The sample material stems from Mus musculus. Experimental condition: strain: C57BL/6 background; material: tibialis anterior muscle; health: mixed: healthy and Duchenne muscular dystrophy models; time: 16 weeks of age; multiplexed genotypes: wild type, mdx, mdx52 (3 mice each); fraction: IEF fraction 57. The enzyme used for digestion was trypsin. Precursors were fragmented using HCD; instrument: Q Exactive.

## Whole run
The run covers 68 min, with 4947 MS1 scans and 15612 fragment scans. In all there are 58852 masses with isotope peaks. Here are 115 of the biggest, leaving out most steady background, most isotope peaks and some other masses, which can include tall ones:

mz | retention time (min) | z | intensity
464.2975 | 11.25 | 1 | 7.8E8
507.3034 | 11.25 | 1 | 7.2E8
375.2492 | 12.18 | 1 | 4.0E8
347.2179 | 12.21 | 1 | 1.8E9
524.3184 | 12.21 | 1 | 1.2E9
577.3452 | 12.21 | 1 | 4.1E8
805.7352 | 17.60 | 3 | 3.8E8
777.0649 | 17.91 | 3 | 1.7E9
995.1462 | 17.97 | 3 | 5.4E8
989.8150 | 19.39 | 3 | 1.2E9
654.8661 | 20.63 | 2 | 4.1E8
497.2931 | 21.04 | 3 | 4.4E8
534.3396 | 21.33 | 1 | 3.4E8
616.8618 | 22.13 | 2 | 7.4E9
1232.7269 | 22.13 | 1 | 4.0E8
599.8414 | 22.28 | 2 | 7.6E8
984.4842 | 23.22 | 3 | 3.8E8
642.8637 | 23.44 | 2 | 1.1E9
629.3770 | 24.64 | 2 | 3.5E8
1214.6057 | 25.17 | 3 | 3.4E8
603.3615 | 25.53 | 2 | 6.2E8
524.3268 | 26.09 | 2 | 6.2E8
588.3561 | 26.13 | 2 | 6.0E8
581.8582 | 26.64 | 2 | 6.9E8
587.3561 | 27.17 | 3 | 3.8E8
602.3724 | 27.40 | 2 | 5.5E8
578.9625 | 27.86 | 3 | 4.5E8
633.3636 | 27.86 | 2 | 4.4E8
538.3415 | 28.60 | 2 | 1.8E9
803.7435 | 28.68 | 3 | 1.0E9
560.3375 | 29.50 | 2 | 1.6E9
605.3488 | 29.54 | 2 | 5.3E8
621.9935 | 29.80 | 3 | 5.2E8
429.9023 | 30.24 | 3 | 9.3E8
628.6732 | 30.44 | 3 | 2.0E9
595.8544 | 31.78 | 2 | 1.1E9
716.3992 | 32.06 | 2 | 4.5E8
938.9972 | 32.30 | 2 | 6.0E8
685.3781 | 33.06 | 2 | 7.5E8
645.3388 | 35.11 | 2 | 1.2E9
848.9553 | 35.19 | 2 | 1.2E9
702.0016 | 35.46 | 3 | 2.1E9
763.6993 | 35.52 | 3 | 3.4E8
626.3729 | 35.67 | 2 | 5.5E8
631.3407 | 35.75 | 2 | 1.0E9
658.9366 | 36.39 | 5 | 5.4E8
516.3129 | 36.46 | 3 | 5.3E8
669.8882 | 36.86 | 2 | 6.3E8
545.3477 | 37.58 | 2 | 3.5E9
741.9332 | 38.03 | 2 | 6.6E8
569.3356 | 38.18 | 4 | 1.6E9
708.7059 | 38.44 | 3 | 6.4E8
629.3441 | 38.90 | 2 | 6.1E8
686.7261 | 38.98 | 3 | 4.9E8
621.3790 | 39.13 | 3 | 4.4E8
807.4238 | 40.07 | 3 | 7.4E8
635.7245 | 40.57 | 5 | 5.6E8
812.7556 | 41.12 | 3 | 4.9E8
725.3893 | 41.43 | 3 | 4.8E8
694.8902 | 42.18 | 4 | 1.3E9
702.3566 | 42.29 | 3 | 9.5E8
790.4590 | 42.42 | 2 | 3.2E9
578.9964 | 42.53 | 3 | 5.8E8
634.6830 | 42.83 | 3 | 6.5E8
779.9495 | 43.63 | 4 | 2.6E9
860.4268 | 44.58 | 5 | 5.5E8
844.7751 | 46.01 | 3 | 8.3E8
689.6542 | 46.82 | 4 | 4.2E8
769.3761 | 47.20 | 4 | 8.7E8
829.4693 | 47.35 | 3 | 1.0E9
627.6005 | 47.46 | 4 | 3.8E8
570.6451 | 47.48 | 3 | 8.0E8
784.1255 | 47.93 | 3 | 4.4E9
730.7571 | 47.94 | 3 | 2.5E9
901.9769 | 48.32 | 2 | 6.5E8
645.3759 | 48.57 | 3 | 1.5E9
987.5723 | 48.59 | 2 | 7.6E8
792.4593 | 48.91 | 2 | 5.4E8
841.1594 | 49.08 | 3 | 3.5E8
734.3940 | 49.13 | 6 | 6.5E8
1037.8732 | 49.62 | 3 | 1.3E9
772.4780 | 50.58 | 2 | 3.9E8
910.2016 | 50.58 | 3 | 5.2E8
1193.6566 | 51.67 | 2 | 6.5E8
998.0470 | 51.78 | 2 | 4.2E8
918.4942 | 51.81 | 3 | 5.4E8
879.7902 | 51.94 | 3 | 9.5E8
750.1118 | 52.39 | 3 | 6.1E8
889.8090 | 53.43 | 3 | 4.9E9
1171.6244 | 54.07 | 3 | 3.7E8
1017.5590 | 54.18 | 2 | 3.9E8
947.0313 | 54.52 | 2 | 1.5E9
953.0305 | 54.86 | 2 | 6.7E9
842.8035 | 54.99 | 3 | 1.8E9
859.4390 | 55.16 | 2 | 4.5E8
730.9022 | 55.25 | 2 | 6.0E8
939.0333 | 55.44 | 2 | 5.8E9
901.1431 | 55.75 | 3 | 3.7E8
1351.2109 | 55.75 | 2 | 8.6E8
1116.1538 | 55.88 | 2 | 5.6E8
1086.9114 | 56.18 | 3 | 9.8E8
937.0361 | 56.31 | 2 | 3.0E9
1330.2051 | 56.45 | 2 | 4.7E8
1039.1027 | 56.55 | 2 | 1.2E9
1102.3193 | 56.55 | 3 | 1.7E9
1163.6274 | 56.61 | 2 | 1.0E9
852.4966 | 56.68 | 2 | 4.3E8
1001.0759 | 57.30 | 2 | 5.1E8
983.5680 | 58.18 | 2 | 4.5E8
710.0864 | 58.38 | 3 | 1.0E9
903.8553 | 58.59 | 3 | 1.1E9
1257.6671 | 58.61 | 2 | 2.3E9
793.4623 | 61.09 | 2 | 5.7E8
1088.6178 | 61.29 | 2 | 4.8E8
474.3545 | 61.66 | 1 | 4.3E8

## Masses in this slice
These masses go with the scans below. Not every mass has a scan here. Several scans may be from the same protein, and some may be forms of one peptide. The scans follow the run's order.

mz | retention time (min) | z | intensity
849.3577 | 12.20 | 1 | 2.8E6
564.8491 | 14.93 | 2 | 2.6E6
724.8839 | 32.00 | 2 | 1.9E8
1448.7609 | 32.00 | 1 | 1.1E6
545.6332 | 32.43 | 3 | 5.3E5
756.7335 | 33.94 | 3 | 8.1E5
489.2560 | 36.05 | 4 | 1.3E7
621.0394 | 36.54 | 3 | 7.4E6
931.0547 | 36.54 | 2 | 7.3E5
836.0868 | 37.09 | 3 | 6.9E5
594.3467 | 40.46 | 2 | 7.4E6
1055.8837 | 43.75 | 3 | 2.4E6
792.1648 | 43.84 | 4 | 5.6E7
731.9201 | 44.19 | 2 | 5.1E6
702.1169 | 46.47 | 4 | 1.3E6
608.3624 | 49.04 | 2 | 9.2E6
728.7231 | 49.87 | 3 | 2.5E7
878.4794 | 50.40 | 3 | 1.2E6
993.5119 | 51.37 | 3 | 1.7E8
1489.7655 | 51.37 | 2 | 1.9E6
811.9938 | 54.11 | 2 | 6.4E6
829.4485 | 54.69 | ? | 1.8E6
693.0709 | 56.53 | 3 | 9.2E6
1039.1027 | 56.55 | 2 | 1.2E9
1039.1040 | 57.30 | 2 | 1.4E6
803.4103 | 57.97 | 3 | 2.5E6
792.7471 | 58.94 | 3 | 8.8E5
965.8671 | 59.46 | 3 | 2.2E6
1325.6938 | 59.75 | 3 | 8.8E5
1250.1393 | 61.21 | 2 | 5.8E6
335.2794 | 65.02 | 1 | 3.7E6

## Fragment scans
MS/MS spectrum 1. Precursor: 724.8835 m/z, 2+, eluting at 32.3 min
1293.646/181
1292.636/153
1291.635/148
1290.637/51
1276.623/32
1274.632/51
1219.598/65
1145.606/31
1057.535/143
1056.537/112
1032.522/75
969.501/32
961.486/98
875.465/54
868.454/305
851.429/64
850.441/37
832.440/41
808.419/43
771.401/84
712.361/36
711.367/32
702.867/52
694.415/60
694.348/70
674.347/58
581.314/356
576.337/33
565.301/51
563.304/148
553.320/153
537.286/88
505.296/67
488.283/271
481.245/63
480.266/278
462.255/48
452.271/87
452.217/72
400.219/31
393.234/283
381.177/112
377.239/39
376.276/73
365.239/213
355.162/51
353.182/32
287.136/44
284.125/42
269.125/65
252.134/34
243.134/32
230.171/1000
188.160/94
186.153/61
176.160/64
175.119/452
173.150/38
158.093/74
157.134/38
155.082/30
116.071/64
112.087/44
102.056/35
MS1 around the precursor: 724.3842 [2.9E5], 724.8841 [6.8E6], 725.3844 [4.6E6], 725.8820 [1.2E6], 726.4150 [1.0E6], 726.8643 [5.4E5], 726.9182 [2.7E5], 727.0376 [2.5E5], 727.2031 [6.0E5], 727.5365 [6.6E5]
Labelled peaks: 230.17 -> cleaved tag, 175.12 -> y(1), 581.31 -> b(3), 868.45 -> y(8), 393.23 -> b(1), 480.27 -> b(2), 488.28 -> y(4), 365.24 -> a(1), 553.32 -> a(3), 563.30 -> b(3)-H2O, 1057.54 -> y(10) iso1, 381.18 -> int. PPGE, 1056.54 -> y(10), 961.49 -> b(7), 452.27 -> a(2), 771.40 -> y(7), 1032.52 -> b(8), 158.09 -> y(1)-NH3, 452.22 -> int. PPGEA, 851.43 -> y(8)-NH3, 674.35 -> y(6), 565.30 -> int. PPGEAL, 355.16 -> int. PGEA, 462.26 -> b(2)-H2O, 287.14 -> y(2)-NH3, 112.09 -> imm. R-NH3, 284.13 -> int. PGE, 832.44 -> b(6), 850.44 -> y(8)-H2O, 102.06 -> imm. E, 252.13 -> int. PPG, 353.18 -> int. TPPG, 969.50 -> y(9), 243.13 -> int. LE, 1145.61 -> b(9), 400.22 -> y(3)-NH3, 155.08 -> int. PG
Possible peptides:
* (+229.16)-YSTPPGEALER, probability 99%
Source protein: Isoform 3 of Titin (Ttn, A2ASS6-3) (or a close relative)

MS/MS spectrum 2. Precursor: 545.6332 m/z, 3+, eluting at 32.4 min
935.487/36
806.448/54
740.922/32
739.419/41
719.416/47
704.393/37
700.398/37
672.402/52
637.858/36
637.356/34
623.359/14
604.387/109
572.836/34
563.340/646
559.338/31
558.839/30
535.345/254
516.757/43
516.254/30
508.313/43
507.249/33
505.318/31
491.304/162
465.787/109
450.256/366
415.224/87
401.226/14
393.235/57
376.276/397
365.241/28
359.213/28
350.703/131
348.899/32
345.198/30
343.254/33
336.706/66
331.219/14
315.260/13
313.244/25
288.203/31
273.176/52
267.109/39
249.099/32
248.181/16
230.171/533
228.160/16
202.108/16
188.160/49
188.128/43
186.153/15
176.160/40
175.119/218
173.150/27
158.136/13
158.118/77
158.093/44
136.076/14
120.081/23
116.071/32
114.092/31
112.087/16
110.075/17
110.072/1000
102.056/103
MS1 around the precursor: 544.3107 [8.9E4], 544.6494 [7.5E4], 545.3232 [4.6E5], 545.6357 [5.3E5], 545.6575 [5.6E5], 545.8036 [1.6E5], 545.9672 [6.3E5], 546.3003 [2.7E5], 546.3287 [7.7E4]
Labelled peaks: 110.07 -> imm. H, 563.34 -> b(3), 230.17 -> cleaved tag, 376.28 -> y(1), 450.26 -> b(2), 535.35 -> a(3), 491.30 -> y(2), 350.70 -> b(4)(2+), 604.39 -> y(3), 102.06 -> imm. E, 415.22 -> b(5)(2+), 393.24 -> b(1), 806.45 -> y(5), 672.40 -> a(4), 719.42 -> y(4), 267.11 -> int. HE, 700.40 -> b(4), 935.49 -> y(6), 507.25 -> b(7)-H2O(2+), 249.10 -> int. HE-H2O, 516.25 -> b(7)(2+), 365.24 -> a(1), 136.08 -> imm. Y
Possible peptides:
* (+229.16)-YGLHESDLDK(+229.16), probability 99%
Source protein: 2-oxoglutarate dehydrogenase complex component E1 (Ogdh, Q60597)

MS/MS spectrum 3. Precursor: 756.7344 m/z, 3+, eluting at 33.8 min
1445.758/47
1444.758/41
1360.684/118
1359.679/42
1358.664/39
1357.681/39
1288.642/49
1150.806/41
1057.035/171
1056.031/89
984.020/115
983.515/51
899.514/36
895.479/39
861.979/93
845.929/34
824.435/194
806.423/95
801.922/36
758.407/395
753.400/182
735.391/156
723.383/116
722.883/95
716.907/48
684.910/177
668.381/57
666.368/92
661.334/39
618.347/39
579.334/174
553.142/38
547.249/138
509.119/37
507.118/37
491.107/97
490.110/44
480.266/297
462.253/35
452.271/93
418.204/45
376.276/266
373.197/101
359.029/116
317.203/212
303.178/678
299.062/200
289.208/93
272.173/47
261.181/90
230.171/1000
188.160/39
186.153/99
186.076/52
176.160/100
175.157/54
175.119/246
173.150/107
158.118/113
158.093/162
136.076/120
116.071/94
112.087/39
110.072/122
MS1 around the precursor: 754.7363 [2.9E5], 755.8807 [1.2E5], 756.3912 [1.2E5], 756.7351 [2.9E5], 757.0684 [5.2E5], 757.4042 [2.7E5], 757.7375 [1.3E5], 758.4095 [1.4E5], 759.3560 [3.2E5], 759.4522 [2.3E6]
Labelled peaks: 230.17 -> cleaved tag, 303.18 -> y(3), 758.41 -> y(13)(2+), 480.27 -> b(2), 175.12 -> y(1), 317.20 -> b(1), 824.44 -> b(6), 753.40 -> b(5), 579.33 -> b(3), 158.09 -> y(1)-NH3, 735.39 -> b(5)-H2O, 547.25 -> y(5), 136.08 -> imm. Y, 723.38 -> y(12)(2+) iso1, 984.02 -> b(15)(2+) iso1, 806.42 -> b(6)-H2O, 722.88 -> y(12)(2+), 452.27 -> a(2), 289.21 -> a(1), 666.37 -> b(4), 983.52 -> b(15)(2+), 1445.76 -> y(12) iso1, 418.20 -> y(4), 1444.76 -> y(12), 112.09 -> imm. R-NH3, 801.92 -> y(14)(2+), 462.25 -> b(2)-H2O
Possible peptides:
* (+229.16)-SYVSSAPAGLSK(+229.16)DEDAGR, probability 99%
Source protein: GRAM domain-containing protein 4 (Gramd4, Q8CB44)

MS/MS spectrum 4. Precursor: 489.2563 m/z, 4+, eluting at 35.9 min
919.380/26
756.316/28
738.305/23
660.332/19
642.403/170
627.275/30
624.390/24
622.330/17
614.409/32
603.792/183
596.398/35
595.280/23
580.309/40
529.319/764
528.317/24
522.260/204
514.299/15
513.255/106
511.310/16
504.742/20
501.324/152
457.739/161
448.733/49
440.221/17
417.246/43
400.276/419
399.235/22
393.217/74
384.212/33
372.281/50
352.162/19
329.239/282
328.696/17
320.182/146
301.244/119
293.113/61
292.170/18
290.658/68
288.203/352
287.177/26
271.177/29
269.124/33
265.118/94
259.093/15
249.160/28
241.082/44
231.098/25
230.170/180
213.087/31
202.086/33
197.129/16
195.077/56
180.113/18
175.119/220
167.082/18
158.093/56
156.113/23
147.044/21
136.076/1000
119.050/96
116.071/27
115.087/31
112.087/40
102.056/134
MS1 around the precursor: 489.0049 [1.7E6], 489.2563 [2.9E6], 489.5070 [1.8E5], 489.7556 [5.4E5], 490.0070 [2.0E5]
Labelled peaks: -
Possible peptides: not identified

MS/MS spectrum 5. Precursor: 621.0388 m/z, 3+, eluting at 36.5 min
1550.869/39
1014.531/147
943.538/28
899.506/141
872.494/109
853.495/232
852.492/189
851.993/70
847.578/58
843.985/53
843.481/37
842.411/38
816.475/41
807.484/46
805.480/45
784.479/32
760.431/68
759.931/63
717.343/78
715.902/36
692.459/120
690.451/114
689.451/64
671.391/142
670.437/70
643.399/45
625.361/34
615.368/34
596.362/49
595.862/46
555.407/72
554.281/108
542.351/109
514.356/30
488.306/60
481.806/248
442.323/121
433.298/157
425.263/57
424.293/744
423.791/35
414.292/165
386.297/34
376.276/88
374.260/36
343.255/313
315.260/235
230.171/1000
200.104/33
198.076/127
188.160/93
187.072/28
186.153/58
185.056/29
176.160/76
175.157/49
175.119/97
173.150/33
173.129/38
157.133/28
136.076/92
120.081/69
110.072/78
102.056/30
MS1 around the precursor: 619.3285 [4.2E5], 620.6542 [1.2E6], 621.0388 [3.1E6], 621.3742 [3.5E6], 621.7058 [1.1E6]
Labelled peaks: 230.17 -> cleaved tag, 424.29 -> y(4)(2+), 343.26 -> b(1), 481.81 -> y(5)(2+), 315.26 -> a(1), 414.29 -> b(2), 433.30 -> y(2), 1014.53 -> b(7), 671.39 -> b(4), 899.51 -> b(6), 542.35 -> b(3), 376.28 -> y(1), 760.43 -> y(10)(2+) iso1, 759.93 -> y(10)(2+), 847.58 -> y(4), 596.36 -> y(7)(2+) iso1, 595.86 -> y(7)(2+), 643.40 -> a(4), 715.90 -> y(9)-NH3(2+), 615.37 -> precursor-NH3(3+), 386.30 -> a(2), 200.10 -> int. AQ, 784.48 -> b(5), 514.36 -> a(3), 102.06 -> imm. E
Possible peptides:
* (+229.16)-LAQELDDGK(+229.16)GK(+229.16), probability 99%
Source protein: Phosphoacetylglucosamine mutase (Pgm3, Q9CYR6)

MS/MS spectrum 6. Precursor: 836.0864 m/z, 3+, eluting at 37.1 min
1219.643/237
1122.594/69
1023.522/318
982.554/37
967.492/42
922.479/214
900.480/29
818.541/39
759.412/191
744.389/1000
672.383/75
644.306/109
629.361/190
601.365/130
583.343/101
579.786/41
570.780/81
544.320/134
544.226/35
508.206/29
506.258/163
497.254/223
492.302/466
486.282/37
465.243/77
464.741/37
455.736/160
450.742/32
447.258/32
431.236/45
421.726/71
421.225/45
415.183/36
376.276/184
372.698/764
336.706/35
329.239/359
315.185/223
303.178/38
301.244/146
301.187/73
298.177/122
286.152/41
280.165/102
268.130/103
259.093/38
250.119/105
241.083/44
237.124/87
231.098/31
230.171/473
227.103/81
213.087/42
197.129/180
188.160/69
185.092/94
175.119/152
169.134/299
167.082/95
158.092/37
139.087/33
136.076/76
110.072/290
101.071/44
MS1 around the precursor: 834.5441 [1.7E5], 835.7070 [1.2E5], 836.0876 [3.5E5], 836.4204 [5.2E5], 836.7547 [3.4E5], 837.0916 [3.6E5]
Labelled peaks: 744.39 -> b(4), 372.70 -> b(4)(2+), 230.17 -> cleaved tag, 492.30 -> b(2), 329.24 -> b(1), 1023.52 -> y(8), 169.13 -> int. PV-CO, 110.07 -> imm. H, 1219.64 -> y(10), 315.19 -> b(3)(2+), 922.48 -> y(7), 759.41 -> y(6), 629.36 -> b(3), 197.13 -> int. PV, 506.26 -> b(7)-H2O(2+), 455.74 -> b(6)-H2O(2+), 175.12 -> y(1), 301.24 -> a(1), 544.32 -> y(4), 601.37 -> a(3), 298.18 -> int. PVT, 644.31 -> b(9)(2+), 280.17 -> int. PVT-H2O, 167.08 -> int. PS-H2O, 185.09 -> int. PS, 227.10 -> int. EP, 570.78 -> b(8)-H2O(2+), 136.08 -> imm. Y, 672.38 -> y(5), 1122.59 -> y(9), 421.23 -> b(5)(2+), 431.24 -> y(3), 241.08 -> int. Q(+0.98)E-H2O, 101.07 -> imm. Q, 213.09 -> int. DP, 286.15 -> y(2)-NH3, 579.79 -> b(8)(2+), 259.09 -> int. Q(+0.98)E, 303.18 -> y(2), 464.74 -> b(6)(2+), 158.09 -> y(1)-NH3, 415.18 -> int. PSTQ(+0.98), 544.23 -> int. PSTQ(+0.98)E, 231.10 -> int. TQ(+0.98)
Possible peptides:
* (+229.16)-VYHDPSTQ(+0.98)EPVTYSQLQQR, probability 95%
Source protein: Plectin (Plec, Q9QXS1)

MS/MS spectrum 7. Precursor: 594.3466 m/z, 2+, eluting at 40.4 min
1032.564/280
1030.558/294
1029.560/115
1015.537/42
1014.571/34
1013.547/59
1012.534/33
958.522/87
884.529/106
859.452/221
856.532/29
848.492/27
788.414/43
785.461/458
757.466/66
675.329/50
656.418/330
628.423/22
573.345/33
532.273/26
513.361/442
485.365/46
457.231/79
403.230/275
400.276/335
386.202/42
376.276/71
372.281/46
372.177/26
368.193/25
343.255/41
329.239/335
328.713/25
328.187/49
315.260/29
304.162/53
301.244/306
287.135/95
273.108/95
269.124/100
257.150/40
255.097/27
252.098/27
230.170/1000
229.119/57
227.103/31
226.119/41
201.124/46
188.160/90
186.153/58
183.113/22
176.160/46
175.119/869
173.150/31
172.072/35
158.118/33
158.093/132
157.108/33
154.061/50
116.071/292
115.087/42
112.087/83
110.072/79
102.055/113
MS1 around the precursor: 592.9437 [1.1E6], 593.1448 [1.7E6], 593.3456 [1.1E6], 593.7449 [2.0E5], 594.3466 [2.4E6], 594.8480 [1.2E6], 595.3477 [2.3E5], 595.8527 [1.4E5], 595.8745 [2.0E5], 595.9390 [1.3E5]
Labelled peaks: 230.17 -> cleaved tag, 175.12 -> y(1), 785.46 -> b(5), 513.36 -> b(3), 329.24 -> b(1), 400.28 -> b(2), 656.42 -> b(4), 301.24 -> a(1), 403.23 -> y(3), 859.45 -> y(7), 158.09 -> y(1)-NH3, 102.06 -> imm. E, 884.53 -> b(6), 273.11 -> int. E(+14.02)E, 287.14 -> y(2)-NH3, 112.09 -> imm. R-NH3, 457.23 -> int. ALE(+14.02)E, 757.47 -> a(5), 229.12 -> int. EV, 304.16 -> y(2), 675.33 -> y(5), 328.19 -> int. ALE(+14.02), 372.28 -> a(2), 485.37 -> a(3), 201.12 -> int. EV-CO, 788.41 -> y(6), 386.20 -> y(3)-NH3, 257.15 -> int. LE(+14.02), 157.11 -> y(1)-H2O, 856.53 -> a(6), 255.10 -> int. E(+14.02)E-H2O, 372.18 -> int. E(+14.02)EV, 532.27 -> y(4), 628.42 -> a(4)
Possible peptides:
* (+229.16)-VALE(+14.02)EVER, probability 90%
Source protein: Plectin (Plec, Q9QXS1)

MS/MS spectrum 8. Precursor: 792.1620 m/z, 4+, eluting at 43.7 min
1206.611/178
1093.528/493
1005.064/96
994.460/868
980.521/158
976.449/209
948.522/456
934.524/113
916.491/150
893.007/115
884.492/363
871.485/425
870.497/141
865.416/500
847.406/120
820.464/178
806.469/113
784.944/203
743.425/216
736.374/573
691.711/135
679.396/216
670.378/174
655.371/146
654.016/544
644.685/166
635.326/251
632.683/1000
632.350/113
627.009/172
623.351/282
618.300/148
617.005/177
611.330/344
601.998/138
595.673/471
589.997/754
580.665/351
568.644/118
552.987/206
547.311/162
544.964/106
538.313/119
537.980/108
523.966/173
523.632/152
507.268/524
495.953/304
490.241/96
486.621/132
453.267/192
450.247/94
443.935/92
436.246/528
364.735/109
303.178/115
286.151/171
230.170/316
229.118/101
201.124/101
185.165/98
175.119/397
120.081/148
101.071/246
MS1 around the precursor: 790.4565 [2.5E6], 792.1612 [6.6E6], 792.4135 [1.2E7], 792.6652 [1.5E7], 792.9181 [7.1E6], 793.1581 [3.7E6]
Labelled peaks: 994.46 -> y(8), 736.37 -> y(6), 654.02 -> b(12)(3+), 436.25 -> b(5)(2+), 507.27 -> y(4), 865.42 -> y(7), 1093.53 -> y(9), 871.49 -> b(5), 175.12 -> y(1), 611.33 -> b(11)(3+), 230.17 -> cleaved tag, 495.95 -> b(8)(3+), 635.33 -> y(5), 101.07 -> imm. Q, 743.43 -> b(8)(2+), 679.40 -> b(7)(2+), 976.45 -> y(8)-H2O, 453.27 -> b(7)(3+), 1206.61 -> y(10), 286.15 -> y(2)-NH3, 980.52 -> b(12)(2+), 916.49 -> b(11)(2+), 120.08 -> imm. F, 618.30 -> y(5)-NH3, 691.71 -> b(13)(3+), 847.41 -> y(7)-H2O, 568.64 -> b(10)(3+), 303.18 -> y(2), 544.96 -> b(9)(3+), 201.12 -> int. VE-CO, 229.12 -> int. VE, 490.24 -> y(4)-NH3, 450.25 -> y(3)
Possible peptides:
* (+229.16)-RLQEDK(+229.16)EQM(+15.99)AQQLVEETQGFQR, probability 90%
Source protein: Plectin (Plec, Q9QXS1)

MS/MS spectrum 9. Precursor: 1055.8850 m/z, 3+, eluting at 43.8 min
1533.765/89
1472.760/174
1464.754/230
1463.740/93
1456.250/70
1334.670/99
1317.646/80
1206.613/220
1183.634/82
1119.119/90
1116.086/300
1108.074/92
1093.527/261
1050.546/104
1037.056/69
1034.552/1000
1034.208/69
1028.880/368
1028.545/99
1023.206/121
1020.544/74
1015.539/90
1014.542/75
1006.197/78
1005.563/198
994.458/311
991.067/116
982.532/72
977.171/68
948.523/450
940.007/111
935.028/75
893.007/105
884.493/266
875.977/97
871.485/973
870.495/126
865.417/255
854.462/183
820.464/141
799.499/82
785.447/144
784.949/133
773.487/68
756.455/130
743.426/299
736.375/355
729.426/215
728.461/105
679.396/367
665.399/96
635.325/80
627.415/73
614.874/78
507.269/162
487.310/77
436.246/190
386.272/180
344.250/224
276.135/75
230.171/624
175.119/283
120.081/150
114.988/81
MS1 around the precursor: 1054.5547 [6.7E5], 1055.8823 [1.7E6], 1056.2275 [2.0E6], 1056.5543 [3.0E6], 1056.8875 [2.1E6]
The same neutral mass as scan 8, in a different charge state and at about the same time. Recurring here: that scan's y(1), y(4), y(5), y(6), y(7), y(8), y(9) and y(10).
Labelled peaks: 1034.55 -> precursor-CH4SO(3+), 871.49 -> b(5), 230.17 -> cleaved tag, 679.40 -> b(7)(2+), 736.38 -> y(6), 994.46 -> y(8), 743.43 -> b(8)(2+), 175.12 -> y(1), 1093.53 -> y(9), 865.42 -> y(7), 1206.61 -> y(10), 436.25 -> b(5)(2+), 854.46 -> b(5)-NH3, 386.27 -> b(1), 507.27 -> y(4), 120.08 -> imm. F, 756.46 -> b(4), 728.46 -> a(4), 1028.55 -> b(13)-NH3(2+), 1334.67 -> y(11), 1533.77 -> y(13), 1317.65 -> y(11)-NH3, 635.33 -> y(5), 614.87 -> b(6)(2+), 487.31 -> int. K(+229.16)E, 276.14 -> int. FQ, 627.42 -> b(3), 1037.06 -> b(13)(2+)
Possible peptides:
* (+229.16)-RLQEDK(+229.16)EQM(+15.99)AQQLVEETQGFQR, probability 99%
Source protein: Plectin (Plec, Q9QXS1)

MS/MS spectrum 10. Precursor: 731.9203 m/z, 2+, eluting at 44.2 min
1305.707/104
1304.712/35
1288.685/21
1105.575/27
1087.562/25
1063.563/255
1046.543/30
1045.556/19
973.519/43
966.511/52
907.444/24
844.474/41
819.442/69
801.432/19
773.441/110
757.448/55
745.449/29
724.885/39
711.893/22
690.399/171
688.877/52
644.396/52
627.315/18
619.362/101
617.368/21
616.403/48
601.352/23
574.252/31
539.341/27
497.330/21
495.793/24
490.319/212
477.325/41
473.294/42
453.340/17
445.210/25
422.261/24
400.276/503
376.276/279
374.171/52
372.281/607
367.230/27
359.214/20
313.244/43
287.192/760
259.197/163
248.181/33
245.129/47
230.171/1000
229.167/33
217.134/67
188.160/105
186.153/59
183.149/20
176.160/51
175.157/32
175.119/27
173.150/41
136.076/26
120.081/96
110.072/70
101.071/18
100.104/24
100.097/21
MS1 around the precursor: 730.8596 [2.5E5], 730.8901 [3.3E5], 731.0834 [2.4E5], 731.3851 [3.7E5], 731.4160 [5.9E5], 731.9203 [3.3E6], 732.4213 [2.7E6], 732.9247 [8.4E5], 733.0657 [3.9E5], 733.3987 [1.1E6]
Labelled peaks: 230.17 -> cleaved tag, 287.19 -> b(1), 372.28 -> a(2), 400.28 -> b(2), 376.28 -> y(1), 1063.56 -> y(7), 490.32 -> y(2), 690.40 -> y(4), 259.20 -> a(1), 773.44 -> b(5), 619.36 -> y(3), 120.08 -> imm. F, 819.44 -> y(5), 217.13 -> int. PF-CO, 644.40 -> b(4), 374.17 -> int. PFE, 966.51 -> y(6), 616.40 -> a(4), 245.13 -> int. PF, 973.52 -> b(7), 473.29 -> y(2)-NH3, 844.47 -> b(6), 574.25 -> int. PFEAE, 1046.54 -> y(7)-NH3, 745.45 -> a(5), 445.21 -> int. PFEA, 1087.56 -> b(8), 601.35 -> y(3)-H2O, 497.33 -> b(3), 801.43 -> y(5)-H2O, 1045.56 -> y(7)-H2O
Possible peptides:
* (+229.16)-GLPFEAENK(+229.16), probability 99%
Source protein: RNA-binding protein 12 (Rbm12, Q8R4X3)

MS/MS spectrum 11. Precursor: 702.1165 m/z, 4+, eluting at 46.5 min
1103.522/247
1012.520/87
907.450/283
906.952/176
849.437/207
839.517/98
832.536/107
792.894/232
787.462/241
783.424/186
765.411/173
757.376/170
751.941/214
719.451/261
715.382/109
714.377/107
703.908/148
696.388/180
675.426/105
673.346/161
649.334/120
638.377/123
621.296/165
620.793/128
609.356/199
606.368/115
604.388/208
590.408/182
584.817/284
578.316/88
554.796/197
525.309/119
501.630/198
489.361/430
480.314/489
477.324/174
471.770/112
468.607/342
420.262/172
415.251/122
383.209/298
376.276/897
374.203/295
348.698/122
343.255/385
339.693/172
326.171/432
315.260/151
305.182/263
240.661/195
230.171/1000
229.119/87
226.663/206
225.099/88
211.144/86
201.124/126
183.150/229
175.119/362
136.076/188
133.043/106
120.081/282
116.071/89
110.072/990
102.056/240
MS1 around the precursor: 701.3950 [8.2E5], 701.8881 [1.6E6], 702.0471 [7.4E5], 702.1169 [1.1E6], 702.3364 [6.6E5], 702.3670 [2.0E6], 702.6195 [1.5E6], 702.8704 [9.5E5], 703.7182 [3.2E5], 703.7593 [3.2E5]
Labelled peaks: 230.17 -> cleaved tag, 110.07 -> imm. H, 480.31 -> b(2), 326.17 -> int. PLD, 343.26 -> b(1), 175.12 -> y(1), 383.21 -> b(5)-H2O(2+), 584.82 -> y(9)(2+), 907.45 -> y(15)(2+) iso1, 305.18 -> b(3)(2+), 102.06 -> imm. E, 792.89 -> y(13)(2+), 849.44 -> y(14)(2+), 609.36 -> b(3), 554.80 -> b(8)(2+), 240.66 -> b(2)(2+), 783.42 -> b(5), 696.39 -> b(4), 906.95 -> y(15)(2+), 765.41 -> b(5)-H2O, 339.69 -> b(4)-H2O(2+), 757.38 -> y(12)(2+), 673.35 -> y(5), 315.26 -> a(1), 348.70 -> b(4)(2+), 649.33 -> y(10)(2+), 471.77 -> y(7)(2+), 133.04 -> imm. C(cam)
Possible peptides:
* (+229.16)-IHESSPLDLASEEPERLPC(+57.02)LQR, probability 99%
Source protein: Ankyrin repeat and SOCS box protein 6 (Asb6, Q91ZU1)

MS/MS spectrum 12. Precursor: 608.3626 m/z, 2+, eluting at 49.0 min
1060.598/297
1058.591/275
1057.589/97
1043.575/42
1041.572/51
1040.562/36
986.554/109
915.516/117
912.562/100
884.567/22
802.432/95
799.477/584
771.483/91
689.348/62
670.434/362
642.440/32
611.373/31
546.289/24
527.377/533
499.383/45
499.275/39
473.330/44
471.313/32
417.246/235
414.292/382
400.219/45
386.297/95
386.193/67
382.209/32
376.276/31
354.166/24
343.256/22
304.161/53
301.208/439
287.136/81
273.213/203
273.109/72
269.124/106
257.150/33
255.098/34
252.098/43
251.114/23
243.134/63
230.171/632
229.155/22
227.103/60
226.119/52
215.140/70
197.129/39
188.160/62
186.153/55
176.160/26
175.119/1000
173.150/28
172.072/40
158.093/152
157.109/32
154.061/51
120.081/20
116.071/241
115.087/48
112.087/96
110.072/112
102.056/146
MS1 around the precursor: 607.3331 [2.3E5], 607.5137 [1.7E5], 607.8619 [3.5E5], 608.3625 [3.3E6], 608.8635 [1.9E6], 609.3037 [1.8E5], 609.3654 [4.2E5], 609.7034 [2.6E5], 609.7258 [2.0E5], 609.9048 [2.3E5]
Labelled peaks: 175.12 -> y(1), 230.17 -> cleaved tag, 799.48 -> b(5), 527.38 -> b(3), 301.21 -> b(1), 414.29 -> b(2), 670.43 -> b(4), 417.25 -> y(3), 273.21 -> a(1), 158.09 -> y(1)-NH3, 102.06 -> imm. E, 915.52 -> y(7), 912.56 -> b(6), 112.09 -> imm. R-NH3, 386.30 -> a(2), 802.43 -> y(6), 771.48 -> a(5), 287.14 -> y(2)-NH3, 273.11 -> int. E(+14.02)E, 215.14 -> int. EI-CO, 386.19 -> int. LE(+14.02)E, 243.13 -> int. EI, 689.35 -> y(5), 304.16 -> y(2), 499.38 -> a(3), 400.22 -> y(3)-NH3, 499.28 -> int. LLE(+14.02)E, 255.10 -> int. E(+14.02)E-H2O, 257.15 -> int. LE(+14.02), 157.11 -> y(1)-H2O, 642.44 -> a(4), 546.29 -> y(4), 884.57 -> a(6), 229.16 -> int. LE(+14.02)-CO
Possible peptides:
* (+229.16)-ALLE(+14.02)EIER, probability 90%
Source protein: Plectin (Plec, Q9QXS1) (or a close relative)

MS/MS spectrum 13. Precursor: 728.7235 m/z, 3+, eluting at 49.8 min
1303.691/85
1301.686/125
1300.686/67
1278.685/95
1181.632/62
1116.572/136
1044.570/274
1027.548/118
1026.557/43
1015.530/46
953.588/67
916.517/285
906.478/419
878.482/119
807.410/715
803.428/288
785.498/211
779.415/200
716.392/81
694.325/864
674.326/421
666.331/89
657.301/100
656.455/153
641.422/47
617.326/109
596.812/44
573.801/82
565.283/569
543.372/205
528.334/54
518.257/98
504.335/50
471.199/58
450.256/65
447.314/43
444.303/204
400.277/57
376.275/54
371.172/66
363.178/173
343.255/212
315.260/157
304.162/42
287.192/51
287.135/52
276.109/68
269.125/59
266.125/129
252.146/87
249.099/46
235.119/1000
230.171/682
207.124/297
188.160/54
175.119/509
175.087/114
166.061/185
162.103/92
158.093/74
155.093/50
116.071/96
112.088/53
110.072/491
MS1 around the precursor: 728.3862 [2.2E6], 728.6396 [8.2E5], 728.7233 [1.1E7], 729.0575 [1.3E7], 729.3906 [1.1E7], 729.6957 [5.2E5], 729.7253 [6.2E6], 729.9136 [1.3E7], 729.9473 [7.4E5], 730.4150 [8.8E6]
Labelled peaks: 235.12 -> int. PH, 694.33 -> b(4), 807.41 -> b(5), 230.17 -> cleaved tag, 565.28 -> b(3), 175.12 -> y(1), 110.07 -> imm. H, 906.48 -> b(6), 207.12 -> int. PH-CO, 803.43 -> y(7), 916.52 -> y(8), 1044.57 -> y(9), 779.42 -> a(5), 363.18 -> int. PHQ, 266.13 -> int. HQ, 878.48 -> a(6), 1027.55 -> y(9)-NH3, 617.33 -> y(5), 518.26 -> y(4), 1278.69 -> y(11), 666.33 -> a(4), 716.39 -> y(6), 158.09 -> y(1)-NH3, 450.26 -> b(2), 1181.63 -> y(10), 112.09 -> imm. R-NH3, 287.14 -> y(2)-NH3, 287.19 -> b(1), 1026.56 -> y(9)-H2O, 304.16 -> y(2)
Possible peptides:
* (+229.16)-GYDELVPHQISVVAE(+14.02)ER, probability 85%
* anything else, probability 15%
Source protein: Glycogen debranching enzyme (Agl, F8VPN4)

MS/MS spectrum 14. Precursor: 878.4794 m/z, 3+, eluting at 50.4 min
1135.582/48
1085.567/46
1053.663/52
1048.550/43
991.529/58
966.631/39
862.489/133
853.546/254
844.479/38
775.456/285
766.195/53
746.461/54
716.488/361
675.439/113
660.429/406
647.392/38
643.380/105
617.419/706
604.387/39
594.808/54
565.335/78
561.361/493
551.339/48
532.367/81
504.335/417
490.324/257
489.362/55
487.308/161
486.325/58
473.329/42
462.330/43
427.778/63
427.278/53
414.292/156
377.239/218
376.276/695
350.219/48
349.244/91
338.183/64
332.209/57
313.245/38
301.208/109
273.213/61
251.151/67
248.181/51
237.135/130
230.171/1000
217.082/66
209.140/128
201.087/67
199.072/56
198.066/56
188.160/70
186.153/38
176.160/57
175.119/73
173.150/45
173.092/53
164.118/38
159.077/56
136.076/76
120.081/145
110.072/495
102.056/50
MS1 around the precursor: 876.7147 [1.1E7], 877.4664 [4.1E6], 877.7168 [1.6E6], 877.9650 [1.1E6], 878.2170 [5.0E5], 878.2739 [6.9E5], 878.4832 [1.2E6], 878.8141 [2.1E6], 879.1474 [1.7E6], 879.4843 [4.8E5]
Labelled peaks: 230.17 -> cleaved tag, 617.42 -> y(3), 376.28 -> y(1), 110.07 -> imm. H, 561.36 -> b(3), 504.34 -> y(2), 660.43 -> b(4), 716.49 -> y(4), 775.46 -> b(5), 490.32 -> b(2), 853.55 -> y(5), 377.24 -> b(1), 487.31 -> y(2)-NH3, 120.08 -> imm. F, 862.49 -> b(6), 237.14 -> int. HV, 209.14 -> int. HV-CO, 349.24 -> a(1), 251.15 -> int. LH, 201.09 -> int. AE, 217.08 -> int. SE, 338.18 -> int. SLH, 991.53 -> b(7), 486.33 -> y(2)-H2O, 199.07 -> int. SE-H2O, 159.08 -> int. SA, 173.09 -> int. AE-CO, 427.28 -> y(5)(2+), 1053.66 -> y(7), 102.06 -> imm. E, 1135.58 -> b(9), 350.22 -> int. LHV, 462.33 -> a(2), 1048.55 -> b(8), 966.63 -> y(6), 844.48 -> b(6)-H2O
Possible peptides:
* (+229.16)-FLAVN(+0.98)SEGSAESSASLHVIQK(+229.16), probability 99%
Source protein: Isoform 3 of Titin (Ttn, A2ASS6-3)

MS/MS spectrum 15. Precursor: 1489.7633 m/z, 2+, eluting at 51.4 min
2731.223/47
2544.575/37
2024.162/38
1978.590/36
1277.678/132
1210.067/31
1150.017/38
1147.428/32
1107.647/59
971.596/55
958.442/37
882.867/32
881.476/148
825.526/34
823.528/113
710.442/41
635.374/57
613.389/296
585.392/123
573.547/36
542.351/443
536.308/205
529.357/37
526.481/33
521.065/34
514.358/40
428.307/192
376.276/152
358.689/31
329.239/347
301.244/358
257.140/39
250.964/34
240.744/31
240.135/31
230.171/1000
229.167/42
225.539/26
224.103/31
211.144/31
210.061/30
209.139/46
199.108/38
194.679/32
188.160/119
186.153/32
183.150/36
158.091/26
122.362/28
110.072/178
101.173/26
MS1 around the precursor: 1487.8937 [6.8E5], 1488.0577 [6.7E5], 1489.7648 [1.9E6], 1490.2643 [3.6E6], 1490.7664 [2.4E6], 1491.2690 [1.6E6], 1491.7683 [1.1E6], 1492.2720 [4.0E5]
Labelled peaks: 230.17 -> cleaved tag, 542.35 -> b(3), 301.24 -> a(1), 329.24 -> b(1), 613.39 -> b(4), 536.31 -> y(2), 428.31 -> b(2), 110.07 -> imm. H, 376.28 -> y(1), 881.48 -> y(5)-CH4SO, 1277.68 -> y(9)-CH4SO, 585.39 -> a(4), 823.53 -> b(6), 1107.65 -> b(8), 635.37 -> y(3), 710.44 -> b(5), 514.36 -> a(3), 183.15 -> int. PI-CO, 211.14 -> int. PI
Possible peptides:
* (+229.16)-VVNAPIFHVNSDDPEAVM(+15.99)YVC(+57.02)K(+229.16), probability 90%
Source protein: 2-oxoglutarate dehydrogenase complex component E1 (Ogdh, Q60597)

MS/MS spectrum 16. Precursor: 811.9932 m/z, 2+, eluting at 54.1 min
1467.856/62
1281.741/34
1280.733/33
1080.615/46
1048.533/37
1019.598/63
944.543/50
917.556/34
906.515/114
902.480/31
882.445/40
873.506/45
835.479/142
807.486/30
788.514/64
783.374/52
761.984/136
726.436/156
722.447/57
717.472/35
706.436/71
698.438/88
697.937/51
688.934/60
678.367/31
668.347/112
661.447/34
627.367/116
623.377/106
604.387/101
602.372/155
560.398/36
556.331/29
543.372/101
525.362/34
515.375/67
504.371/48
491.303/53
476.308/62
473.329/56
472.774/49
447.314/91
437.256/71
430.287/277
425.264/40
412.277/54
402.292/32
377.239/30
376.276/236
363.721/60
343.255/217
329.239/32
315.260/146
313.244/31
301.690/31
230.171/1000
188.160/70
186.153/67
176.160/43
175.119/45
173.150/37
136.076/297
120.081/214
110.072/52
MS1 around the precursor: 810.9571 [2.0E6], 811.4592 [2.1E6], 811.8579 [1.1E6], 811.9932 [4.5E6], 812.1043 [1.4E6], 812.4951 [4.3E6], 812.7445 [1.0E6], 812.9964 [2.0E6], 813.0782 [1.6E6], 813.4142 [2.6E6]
Labelled peaks: 230.17 -> cleaved tag, 136.08 -> imm. Y, 430.29 -> b(2), 376.28 -> y(1), 343.26 -> b(1), 315.26 -> a(1), 835.48 -> b(5), 906.52 -> b(6), 604.39 -> y(2), 543.37 -> b(3), 706.44 -> b(4), 515.38 -> a(3), 788.51 -> y(4), 1019.60 -> b(7), 412.28 -> b(2)-H2O, 1080.62 -> y(6), 717.47 -> y(3), 525.36 -> b(3)-H2O, 1281.74 -> y(8) iso1, 917.56 -> y(5), 1280.73 -> y(8), 402.29 -> a(2), 807.49 -> a(5)
Possible peptides:
* (+229.16)-LSIYEALK(+100.02)K(+229.16), probability 90%
Source protein: Plectin (Plec, Q9QXS1)

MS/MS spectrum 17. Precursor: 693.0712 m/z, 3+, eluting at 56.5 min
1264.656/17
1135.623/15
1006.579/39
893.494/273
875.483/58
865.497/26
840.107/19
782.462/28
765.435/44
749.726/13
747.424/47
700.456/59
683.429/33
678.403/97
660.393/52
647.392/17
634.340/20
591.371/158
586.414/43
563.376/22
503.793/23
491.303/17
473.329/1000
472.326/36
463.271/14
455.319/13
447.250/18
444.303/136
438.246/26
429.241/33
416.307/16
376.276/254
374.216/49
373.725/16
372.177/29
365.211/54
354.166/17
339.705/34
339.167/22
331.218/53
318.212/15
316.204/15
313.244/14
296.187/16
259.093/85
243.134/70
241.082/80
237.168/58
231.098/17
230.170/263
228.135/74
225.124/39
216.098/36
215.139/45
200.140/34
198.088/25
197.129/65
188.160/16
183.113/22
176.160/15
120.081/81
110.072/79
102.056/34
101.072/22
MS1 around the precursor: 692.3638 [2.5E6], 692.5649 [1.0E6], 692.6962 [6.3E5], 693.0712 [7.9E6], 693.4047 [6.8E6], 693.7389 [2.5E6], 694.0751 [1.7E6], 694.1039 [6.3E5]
Labelled peaks: 473.33 -> y(2), 893.49 -> b(6), 230.17 -> cleaved tag, 376.28 -> y(1), 591.37 -> b(3), 444.30 -> b(2), 678.40 -> b(4), 259.09 -> int. EE, 120.08 -> imm. F, 241.08 -> int. EE-H2O, 228.14 -> int. LN, 243.13 -> int. IE, 700.46 -> y(4), 237.17 -> y(2)(2+), 875.48 -> b(6)-H2O, 331.22 -> b(1), 660.39 -> b(4)-H2O, 747.42 -> b(5)-H2O, 215.14 -> int. IE-CO, 765.44 -> b(5), 586.41 -> y(3), 1006.58 -> b(7), 225.12 -> int. IE-H2O, 216.10 -> int. SQ, 200.14 -> int. LN-CO, 102.06 -> imm. E, 683.43 -> y(4)-NH3, 372.18 -> int. IEE, 865.50 -> a(6), 198.09 -> int. SQ-H2O, 563.38 -> a(3), 101.07 -> imm. Q, 231.10 -> int. EE-CO, 354.17 -> int. IEE-H2O, 1264.66 -> b(9), 416.31 -> a(2), 1135.62 -> b(8), 455.32 -> y(2)-H2O
Possible peptides:
* (+229.16)-TLFSSQIEELNLPK(+229.16), probability 99%
Source protein: Serine (or cysteine) peptidase inhibitor, clade A, member 3K (Serpina3k, A0A0R4J0I1)

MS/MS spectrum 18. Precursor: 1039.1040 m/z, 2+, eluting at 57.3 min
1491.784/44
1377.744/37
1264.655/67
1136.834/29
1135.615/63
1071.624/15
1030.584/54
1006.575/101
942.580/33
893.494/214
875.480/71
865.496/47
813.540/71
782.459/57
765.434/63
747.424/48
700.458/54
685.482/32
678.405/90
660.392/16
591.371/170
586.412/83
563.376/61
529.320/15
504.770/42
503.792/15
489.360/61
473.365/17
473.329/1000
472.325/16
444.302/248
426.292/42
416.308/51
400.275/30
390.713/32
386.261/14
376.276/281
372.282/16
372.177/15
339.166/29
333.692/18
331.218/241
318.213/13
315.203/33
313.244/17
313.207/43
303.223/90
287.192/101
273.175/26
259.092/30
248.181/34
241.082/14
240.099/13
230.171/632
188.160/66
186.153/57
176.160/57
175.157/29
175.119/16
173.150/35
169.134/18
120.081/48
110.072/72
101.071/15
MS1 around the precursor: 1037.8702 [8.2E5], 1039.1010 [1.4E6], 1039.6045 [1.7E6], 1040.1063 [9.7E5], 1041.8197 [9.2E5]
The same neutral mass as scan 17, in a different charge state. Shared peaks include that scan's b(6), b(7), b(8), b(9), y(1), y(2), y(3) and y(4).
Labelled peaks: 473.33 -> y(2), 230.17 -> cleaved tag, 376.28 -> y(1), 444.30 -> b(2), 331.22 -> b(1), 893.49 -> b(6), 591.37 -> b(3), 1006.58 -> b(7), 303.22 -> a(1), 678.41 -> b(4), 586.41 -> y(3), 875.48 -> b(6)-H2O, 813.54 -> y(5), 1264.66 -> b(9), 765.43 -> b(5), 1135.62 -> b(8), 563.38 -> a(3), 700.46 -> y(4), 1030.58 -> precursor-NH3(2+), 416.31 -> a(2), 747.42 -> b(5)-H2O, 120.08 -> imm. F, 865.50 -> a(6), 1491.78 -> b(11), 426.29 -> b(2)-H2O, 1377.74 -> b(10), 942.58 -> y(6), 259.09 -> int. EE, 660.39 -> b(4)-H2O, 1071.62 -> y(7), 101.07 -> imm. Q, 372.18 -> int. IEE, 241.08 -> int. EE-H2O
Possible peptides:
* (+229.16)-TLFSSQIEELNLPK(+229.16), probability 99%
Source protein: Serine (or cysteine) peptidase inhibitor, clade A, member 3K (Serpina3k, A0A0R4J0I1)

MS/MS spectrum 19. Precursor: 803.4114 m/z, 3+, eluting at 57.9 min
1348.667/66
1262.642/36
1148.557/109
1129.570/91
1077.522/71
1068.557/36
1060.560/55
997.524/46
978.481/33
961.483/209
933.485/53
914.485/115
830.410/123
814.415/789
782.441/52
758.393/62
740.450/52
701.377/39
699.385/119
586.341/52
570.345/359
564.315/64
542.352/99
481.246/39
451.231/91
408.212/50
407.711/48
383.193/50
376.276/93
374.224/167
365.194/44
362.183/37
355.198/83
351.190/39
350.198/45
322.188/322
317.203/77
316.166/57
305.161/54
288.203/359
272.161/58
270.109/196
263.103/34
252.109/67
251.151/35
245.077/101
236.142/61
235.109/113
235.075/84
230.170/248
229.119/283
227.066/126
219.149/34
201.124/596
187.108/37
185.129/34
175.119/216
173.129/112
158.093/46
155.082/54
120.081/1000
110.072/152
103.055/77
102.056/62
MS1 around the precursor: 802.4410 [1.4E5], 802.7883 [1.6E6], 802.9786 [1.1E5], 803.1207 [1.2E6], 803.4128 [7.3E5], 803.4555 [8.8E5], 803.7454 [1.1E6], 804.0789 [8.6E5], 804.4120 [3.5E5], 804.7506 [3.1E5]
Labelled peaks: 120.08 -> imm. F, 814.42 -> b(6), 201.12 -> int. SL, 570.35 -> b(4), 322.19 -> y(2), 229.12 -> int. VE, 230.17 -> cleaved tag, 175.12 -> y(1), 961.48 -> b(7), 374.22 -> b(2), 110.07 -> imm. H, 227.07 -> int. ED-H2O, 699.39 -> b(5), 914.49 -> y(8), 235.11 -> int. DF-CO, 173.13 -> int. SL-CO, 1148.56 -> y(10), 245.08 -> int. ED, 542.35 -> a(4), 1129.57 -> b(9)-H2O, 451.23 -> y(3), 235.08 -> int. AM(+31.99), 317.20 -> b(1), 1077.52 -> y(9), 252.11 -> int. GGH, 1348.67 -> y(12), 564.32 -> y(4), 758.39 -> y(6), 102.06 -> imm. E, 272.16 -> int. SLA, 1060.56 -> b(8), 305.16 -> y(2)-NH3, 155.08 -> int. GP, 933.49 -> a(7), 408.21 -> y(7)(2+), 383.19 -> int. GPVE, 158.09 -> y(1)-NH3, 365.19 -> int. GGHL, 701.38 -> y(5), 351.19 -> y(5)(2+), 187.11 -> int. VS, 251.15 -> int. HL, 263.10 -> int. DF, 185.13 -> int. LA
Possible peptides:
* (+229.16)-SGPVEDFVSLAM(+31.99)VGGHLEFR, probability 90%
Source protein: Basement membrane-specific heparan sulfate proteoglycan core protein (Hspg2, Q05793)

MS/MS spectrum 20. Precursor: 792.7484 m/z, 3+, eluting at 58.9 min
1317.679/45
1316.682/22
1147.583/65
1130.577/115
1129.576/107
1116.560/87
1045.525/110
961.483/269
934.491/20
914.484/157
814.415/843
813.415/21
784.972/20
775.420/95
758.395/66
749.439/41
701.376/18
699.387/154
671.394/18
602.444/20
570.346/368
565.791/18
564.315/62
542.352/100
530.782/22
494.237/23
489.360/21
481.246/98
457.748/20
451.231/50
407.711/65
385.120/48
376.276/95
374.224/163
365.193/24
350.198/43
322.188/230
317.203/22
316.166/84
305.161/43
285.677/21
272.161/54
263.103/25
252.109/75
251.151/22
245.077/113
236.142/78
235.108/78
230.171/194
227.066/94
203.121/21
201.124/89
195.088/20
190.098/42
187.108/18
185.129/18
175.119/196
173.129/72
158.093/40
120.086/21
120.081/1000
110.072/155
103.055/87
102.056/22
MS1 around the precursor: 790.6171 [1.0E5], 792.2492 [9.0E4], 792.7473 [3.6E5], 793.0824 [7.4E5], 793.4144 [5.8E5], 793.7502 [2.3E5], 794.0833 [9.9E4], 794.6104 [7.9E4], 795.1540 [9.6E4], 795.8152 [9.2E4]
Compared with scan 19, the neutral mass is about 31.99 Da lighter. Shared peaks include scan 19's b(7), y(1), y(2), y(3), y(4), y(5), y(6) and y(8). Moved by the same mass: scan 19's y(9) to 1045.53, y(10) to 1116.56, y(12) to 1316.68.
Labelled peaks: 120.08 -> imm. F, 814.42 -> b(6), 570.35 -> b(4), 961.48 -> b(7), 322.19 -> y(2), 175.12 -> y(1), 230.17 -> cleaved tag, 374.22 -> b(2), 914.48 -> y(8), 110.07 -> imm. H, 699.39 -> b(5), 1130.58 -> b(9)-H2O iso1, 245.08 -> int. ED, 1045.53 -> y(9), 1129.58 -> b(9)-H2O, 542.35 -> a(4), 227.07 -> int. ED-H2O, 201.12 -> int. SL, 1116.56 -> y(10), 235.11 -> int. DF-CO, 252.11 -> int. GGH, 173.13 -> int. SL-CO, 758.40 -> y(6), 1147.58 -> b(9), 564.32 -> y(4), 272.16 -> int. SLA, 451.23 -> y(3), 305.16 -> y(2)-NH3, 158.09 -> y(1)-NH3, 263.10 -> int. DF, 365.19 -> int. GGHL, 102.06 -> imm. E, 317.20 -> b(1), 251.15 -> int. HL, 1316.68 -> y(12), 457.75 -> y(8)(2+), 195.09 -> int. GH, 701.38 -> y(5), 185.13 -> int. LA, 187.11 -> int. VS, 671.39 -> a(5)
Possible peptides:
* (+229.16)-SGPVEDFVSLAMVGGHLEFR, probability 99%
Source protein: Basement membrane-specific heparan sulfate proteoglycan core protein (Hspg2, Q05793)

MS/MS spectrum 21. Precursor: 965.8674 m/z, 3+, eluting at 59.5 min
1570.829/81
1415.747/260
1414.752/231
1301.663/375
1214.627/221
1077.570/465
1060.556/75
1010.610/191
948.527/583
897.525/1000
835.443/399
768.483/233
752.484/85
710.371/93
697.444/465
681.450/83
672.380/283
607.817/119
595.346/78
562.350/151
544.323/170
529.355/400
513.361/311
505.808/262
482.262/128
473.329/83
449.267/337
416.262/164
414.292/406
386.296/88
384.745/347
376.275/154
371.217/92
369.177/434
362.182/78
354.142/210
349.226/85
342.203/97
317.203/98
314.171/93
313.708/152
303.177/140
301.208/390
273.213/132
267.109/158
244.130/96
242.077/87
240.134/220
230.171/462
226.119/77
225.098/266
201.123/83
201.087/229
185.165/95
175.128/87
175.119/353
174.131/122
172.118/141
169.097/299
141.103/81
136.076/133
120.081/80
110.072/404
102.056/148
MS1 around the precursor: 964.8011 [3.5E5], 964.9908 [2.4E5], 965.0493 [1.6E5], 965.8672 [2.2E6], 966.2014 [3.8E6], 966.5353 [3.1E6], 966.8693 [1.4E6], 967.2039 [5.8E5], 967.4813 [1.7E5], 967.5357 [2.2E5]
Labelled peaks: 897.53 -> b(7), 948.53 -> y(7), 1077.57 -> y(8), 697.44 -> b(5), 230.17 -> cleaved tag, 414.29 -> b(2), 110.07 -> imm. H, 835.44 -> y(6), 301.21 -> b(1), 1301.66 -> y(10), 175.12 -> y(1), 513.36 -> b(3), 672.38 -> y(5), 225.10 -> int. SH, 1415.75 -> y(11) iso1, 768.48 -> b(6), 1414.75 -> y(11), 201.09 -> int. AE, 1214.63 -> y(9), 354.14 -> int. SHE, 1010.61 -> b(8), 544.32 -> y(4), 416.26 -> y(3), 267.11 -> int. HE, 102.06 -> imm. E, 303.18 -> y(2), 136.08 -> imm. Y, 273.21 -> a(1), 607.82 -> y(9)(2+), 342.20 -> int. LLD, 244.13 -> int. SGV, 314.17 -> int. AEL, 386.30 -> a(2), 201.12 -> int. IS, 1570.83 -> y(13), 226.12 -> int. SGV-H2O
Possible peptides:
* (+229.16)-ALVP(+15.99)AAELLDSGVISHELYQQLQR, probability 70%
* anything else, probability 30%
Source protein: Plectin (Plec, Q9QXS1), if the peptide is right

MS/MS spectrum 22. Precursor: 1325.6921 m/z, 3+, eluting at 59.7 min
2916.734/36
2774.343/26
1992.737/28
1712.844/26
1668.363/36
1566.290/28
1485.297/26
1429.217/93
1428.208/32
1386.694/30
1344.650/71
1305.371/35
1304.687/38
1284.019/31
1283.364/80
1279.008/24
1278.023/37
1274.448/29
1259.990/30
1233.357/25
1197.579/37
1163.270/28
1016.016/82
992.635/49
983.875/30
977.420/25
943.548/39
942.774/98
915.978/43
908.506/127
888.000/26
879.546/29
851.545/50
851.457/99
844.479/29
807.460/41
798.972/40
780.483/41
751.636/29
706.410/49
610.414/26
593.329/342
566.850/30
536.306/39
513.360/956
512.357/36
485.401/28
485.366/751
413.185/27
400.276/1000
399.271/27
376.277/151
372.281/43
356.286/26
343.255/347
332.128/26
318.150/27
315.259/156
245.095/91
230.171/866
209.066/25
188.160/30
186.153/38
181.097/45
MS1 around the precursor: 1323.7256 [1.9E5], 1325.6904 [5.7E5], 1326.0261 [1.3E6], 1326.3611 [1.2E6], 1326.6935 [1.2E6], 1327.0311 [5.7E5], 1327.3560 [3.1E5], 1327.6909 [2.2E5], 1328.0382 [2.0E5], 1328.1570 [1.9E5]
Labelled peaks: 400.28 -> b(2), 513.36 -> b(3), 230.17 -> cleaved tag, 485.37 -> a(3), 343.26 -> b(1), 593.33 -> y(3), 315.26 -> a(1), 376.28 -> y(1), 908.51 -> y(6), 851.46 -> y(10)(2+), 245.10 -> int. PM(+15.99), 1016.02 -> y(13)(2+), 1344.65 -> y(9), 706.41 -> y(4), 992.64 -> b(8)-CH4SO, 372.28 -> a(2), 915.98 -> y(11)(2+), 780.48 -> b(6)-CH4SO, 807.46 -> y(5), 536.31 -> y(2), 943.55 -> b(7), 1197.58 -> y(8), 1386.69 -> y(21)(2+), 844.48 -> b(6), 879.55 -> b(7)-CH4SO, 1566.29 -> y(24)(2+), 318.15 -> int. LM(+15.99)G, 610.41 -> b(4), 332.13 -> int. PM(+15.99)S
Possible peptides:
* (+229.16)-LGIPM(+15.99)SVLM(+15.99)GANIASEVAEEK(+229.16)FC(+57.02)ETTIGC(+57.02)K(+229.16), probability 99%
Source protein: Glycerol-3-phosphate dehydrogenase [NAD(+)], cytoplasmic (Gpd1, P13707)

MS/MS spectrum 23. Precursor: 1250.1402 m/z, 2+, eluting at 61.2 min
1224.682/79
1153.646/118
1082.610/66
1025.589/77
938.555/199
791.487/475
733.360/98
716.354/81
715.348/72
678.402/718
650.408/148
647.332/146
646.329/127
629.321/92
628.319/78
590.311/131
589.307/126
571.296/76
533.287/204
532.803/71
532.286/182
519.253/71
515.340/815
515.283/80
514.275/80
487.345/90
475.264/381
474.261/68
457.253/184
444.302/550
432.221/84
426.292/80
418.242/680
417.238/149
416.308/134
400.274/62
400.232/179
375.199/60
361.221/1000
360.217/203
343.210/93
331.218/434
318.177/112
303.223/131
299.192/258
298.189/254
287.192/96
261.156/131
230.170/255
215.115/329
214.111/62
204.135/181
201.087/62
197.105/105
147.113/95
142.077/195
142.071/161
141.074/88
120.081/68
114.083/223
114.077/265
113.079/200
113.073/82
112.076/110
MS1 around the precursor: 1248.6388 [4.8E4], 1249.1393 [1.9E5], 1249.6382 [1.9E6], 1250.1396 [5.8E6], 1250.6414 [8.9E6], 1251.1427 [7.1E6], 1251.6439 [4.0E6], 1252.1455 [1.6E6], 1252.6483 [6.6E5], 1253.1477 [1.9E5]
Labelled peaks: -
Possible peptides: unidentified

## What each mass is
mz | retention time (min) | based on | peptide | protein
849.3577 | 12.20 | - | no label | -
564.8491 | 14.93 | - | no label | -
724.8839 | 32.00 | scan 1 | (+229.16)-YSTPPGEALER | Ttn (or a close relative)
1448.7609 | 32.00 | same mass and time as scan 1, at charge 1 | (+229.16)-YSTPPGEALER | Ttn (or a close relative)
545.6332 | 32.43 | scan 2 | (+229.16)-YGLHESDLDK(+229.16) | Ogdh
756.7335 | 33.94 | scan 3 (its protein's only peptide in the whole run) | (+229.16)-SYVSSAPAGLSK(+229.16)DEDAGR | Gramd4 (rests on one peptide)
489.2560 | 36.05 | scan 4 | no label | -
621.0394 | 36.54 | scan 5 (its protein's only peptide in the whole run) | (+229.16)-LAQELDDGK(+229.16)GK(+229.16) | Pgm3 (rests on one peptide)
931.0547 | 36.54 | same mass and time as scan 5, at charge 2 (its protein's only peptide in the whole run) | (+229.16)-LAQELDDGK(+229.16)GK(+229.16) | Pgm3 (rests on one peptide)
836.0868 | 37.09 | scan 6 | (+229.16)-VYHDPSTQ(+0.98)EPVTYSQLQQR | Plec
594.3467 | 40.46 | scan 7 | (+229.16)-VALE(+14.02)EVER | Plec
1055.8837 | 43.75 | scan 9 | (+229.16)-RLQEDK(+229.16)EQM(+15.99)AQQLVEETQGFQR | Plec
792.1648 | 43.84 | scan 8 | (+229.16)-RLQEDK(+229.16)EQM(+15.99)AQQLVEETQGFQR | Plec
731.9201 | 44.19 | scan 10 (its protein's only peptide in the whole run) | (+229.16)-GLPFEAENK(+229.16) | Rbm12 (rests on one peptide)
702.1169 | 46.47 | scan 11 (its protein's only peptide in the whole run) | (+229.16)-IHESSPLDLASEEPERLPC(+57.02)LQR | Asb6 (rests on one peptide)
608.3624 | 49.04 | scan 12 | (+229.16)-ALLE(+14.02)EIER | Plec (or a close relative)
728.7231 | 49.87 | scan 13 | (+229.16)-GYDELVPHQISVVAE(+14.02)ER | Agl
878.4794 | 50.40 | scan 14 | (+229.16)-FLAVN(+0.98)SEGSAESSASLHVIQK(+229.16) | Ttn
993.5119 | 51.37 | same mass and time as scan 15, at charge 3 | (+229.16)-VVNAPIFHVNSDDPEAVM(+15.99)YVC(+57.02)K(+229.16) | Ogdh
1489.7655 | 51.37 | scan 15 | (+229.16)-VVNAPIFHVNSDDPEAVM(+15.99)YVC(+57.02)K(+229.16) | Ogdh
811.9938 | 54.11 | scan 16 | (+229.16)-LSIYEALK(+100.02)K(+229.16) | Plec
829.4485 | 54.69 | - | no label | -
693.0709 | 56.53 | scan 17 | (+229.16)-TLFSSQIEELNLPK(+229.16) | Serpina3k
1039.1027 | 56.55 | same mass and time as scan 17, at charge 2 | (+229.16)-TLFSSQIEELNLPK(+229.16) | Serpina3k
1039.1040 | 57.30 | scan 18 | (+229.16)-TLFSSQIEELNLPK(+229.16) | Serpina3k
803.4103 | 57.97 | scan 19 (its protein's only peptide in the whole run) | (+229.16)-SGPVEDFVSLAM(+31.99)VGGHLEFR | Hspg2 (rests on one peptide)
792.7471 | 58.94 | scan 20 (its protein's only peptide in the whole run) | (+229.16)-SGPVEDFVSLAMVGGHLEFR | Hspg2 (rests on one peptide)
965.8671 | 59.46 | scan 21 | (+229.16)-ALVP(+15.99)AAELLDSGVISHELYQQLQR (uncertain) | Plec, if the peptide is right
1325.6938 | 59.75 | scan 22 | (+229.16)-LGIPM(+15.99)SVLM(+15.99)GANIASEVAEEK(+229.16)FC(+57.02)ETTIGC(+57.02)K(+229.16) | Gpd1
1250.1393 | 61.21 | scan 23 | no label | -
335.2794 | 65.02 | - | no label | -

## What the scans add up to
- Scans 1 and 14: 2 peptides of Isoform 3 of Titin (Ttn, A2ASS6-3). These scans cover residues 3539-3559 and 4944-4954 of its 5508 residues. 1 of the peptides could also come from a close relative.
- Scans 2 and 15: 2 peptides of 2-oxoglutarate dehydrogenase complex component E1 (Ogdh, Q60597). These scans cover residues 175-184 and 467-488 of its 1023 residues.
- Scans 6, 7, 8, 9, 12 and 16: 5 peptides of Plectin (Plec, Q9QXS1). These scans cover residues 1398-1405, 2151-2158, 2490-2511, 3182-3190 and 3324-3342 of its 4691 residues. 1 of the peptides could also come from a close relative. Scan 21 may belong here too.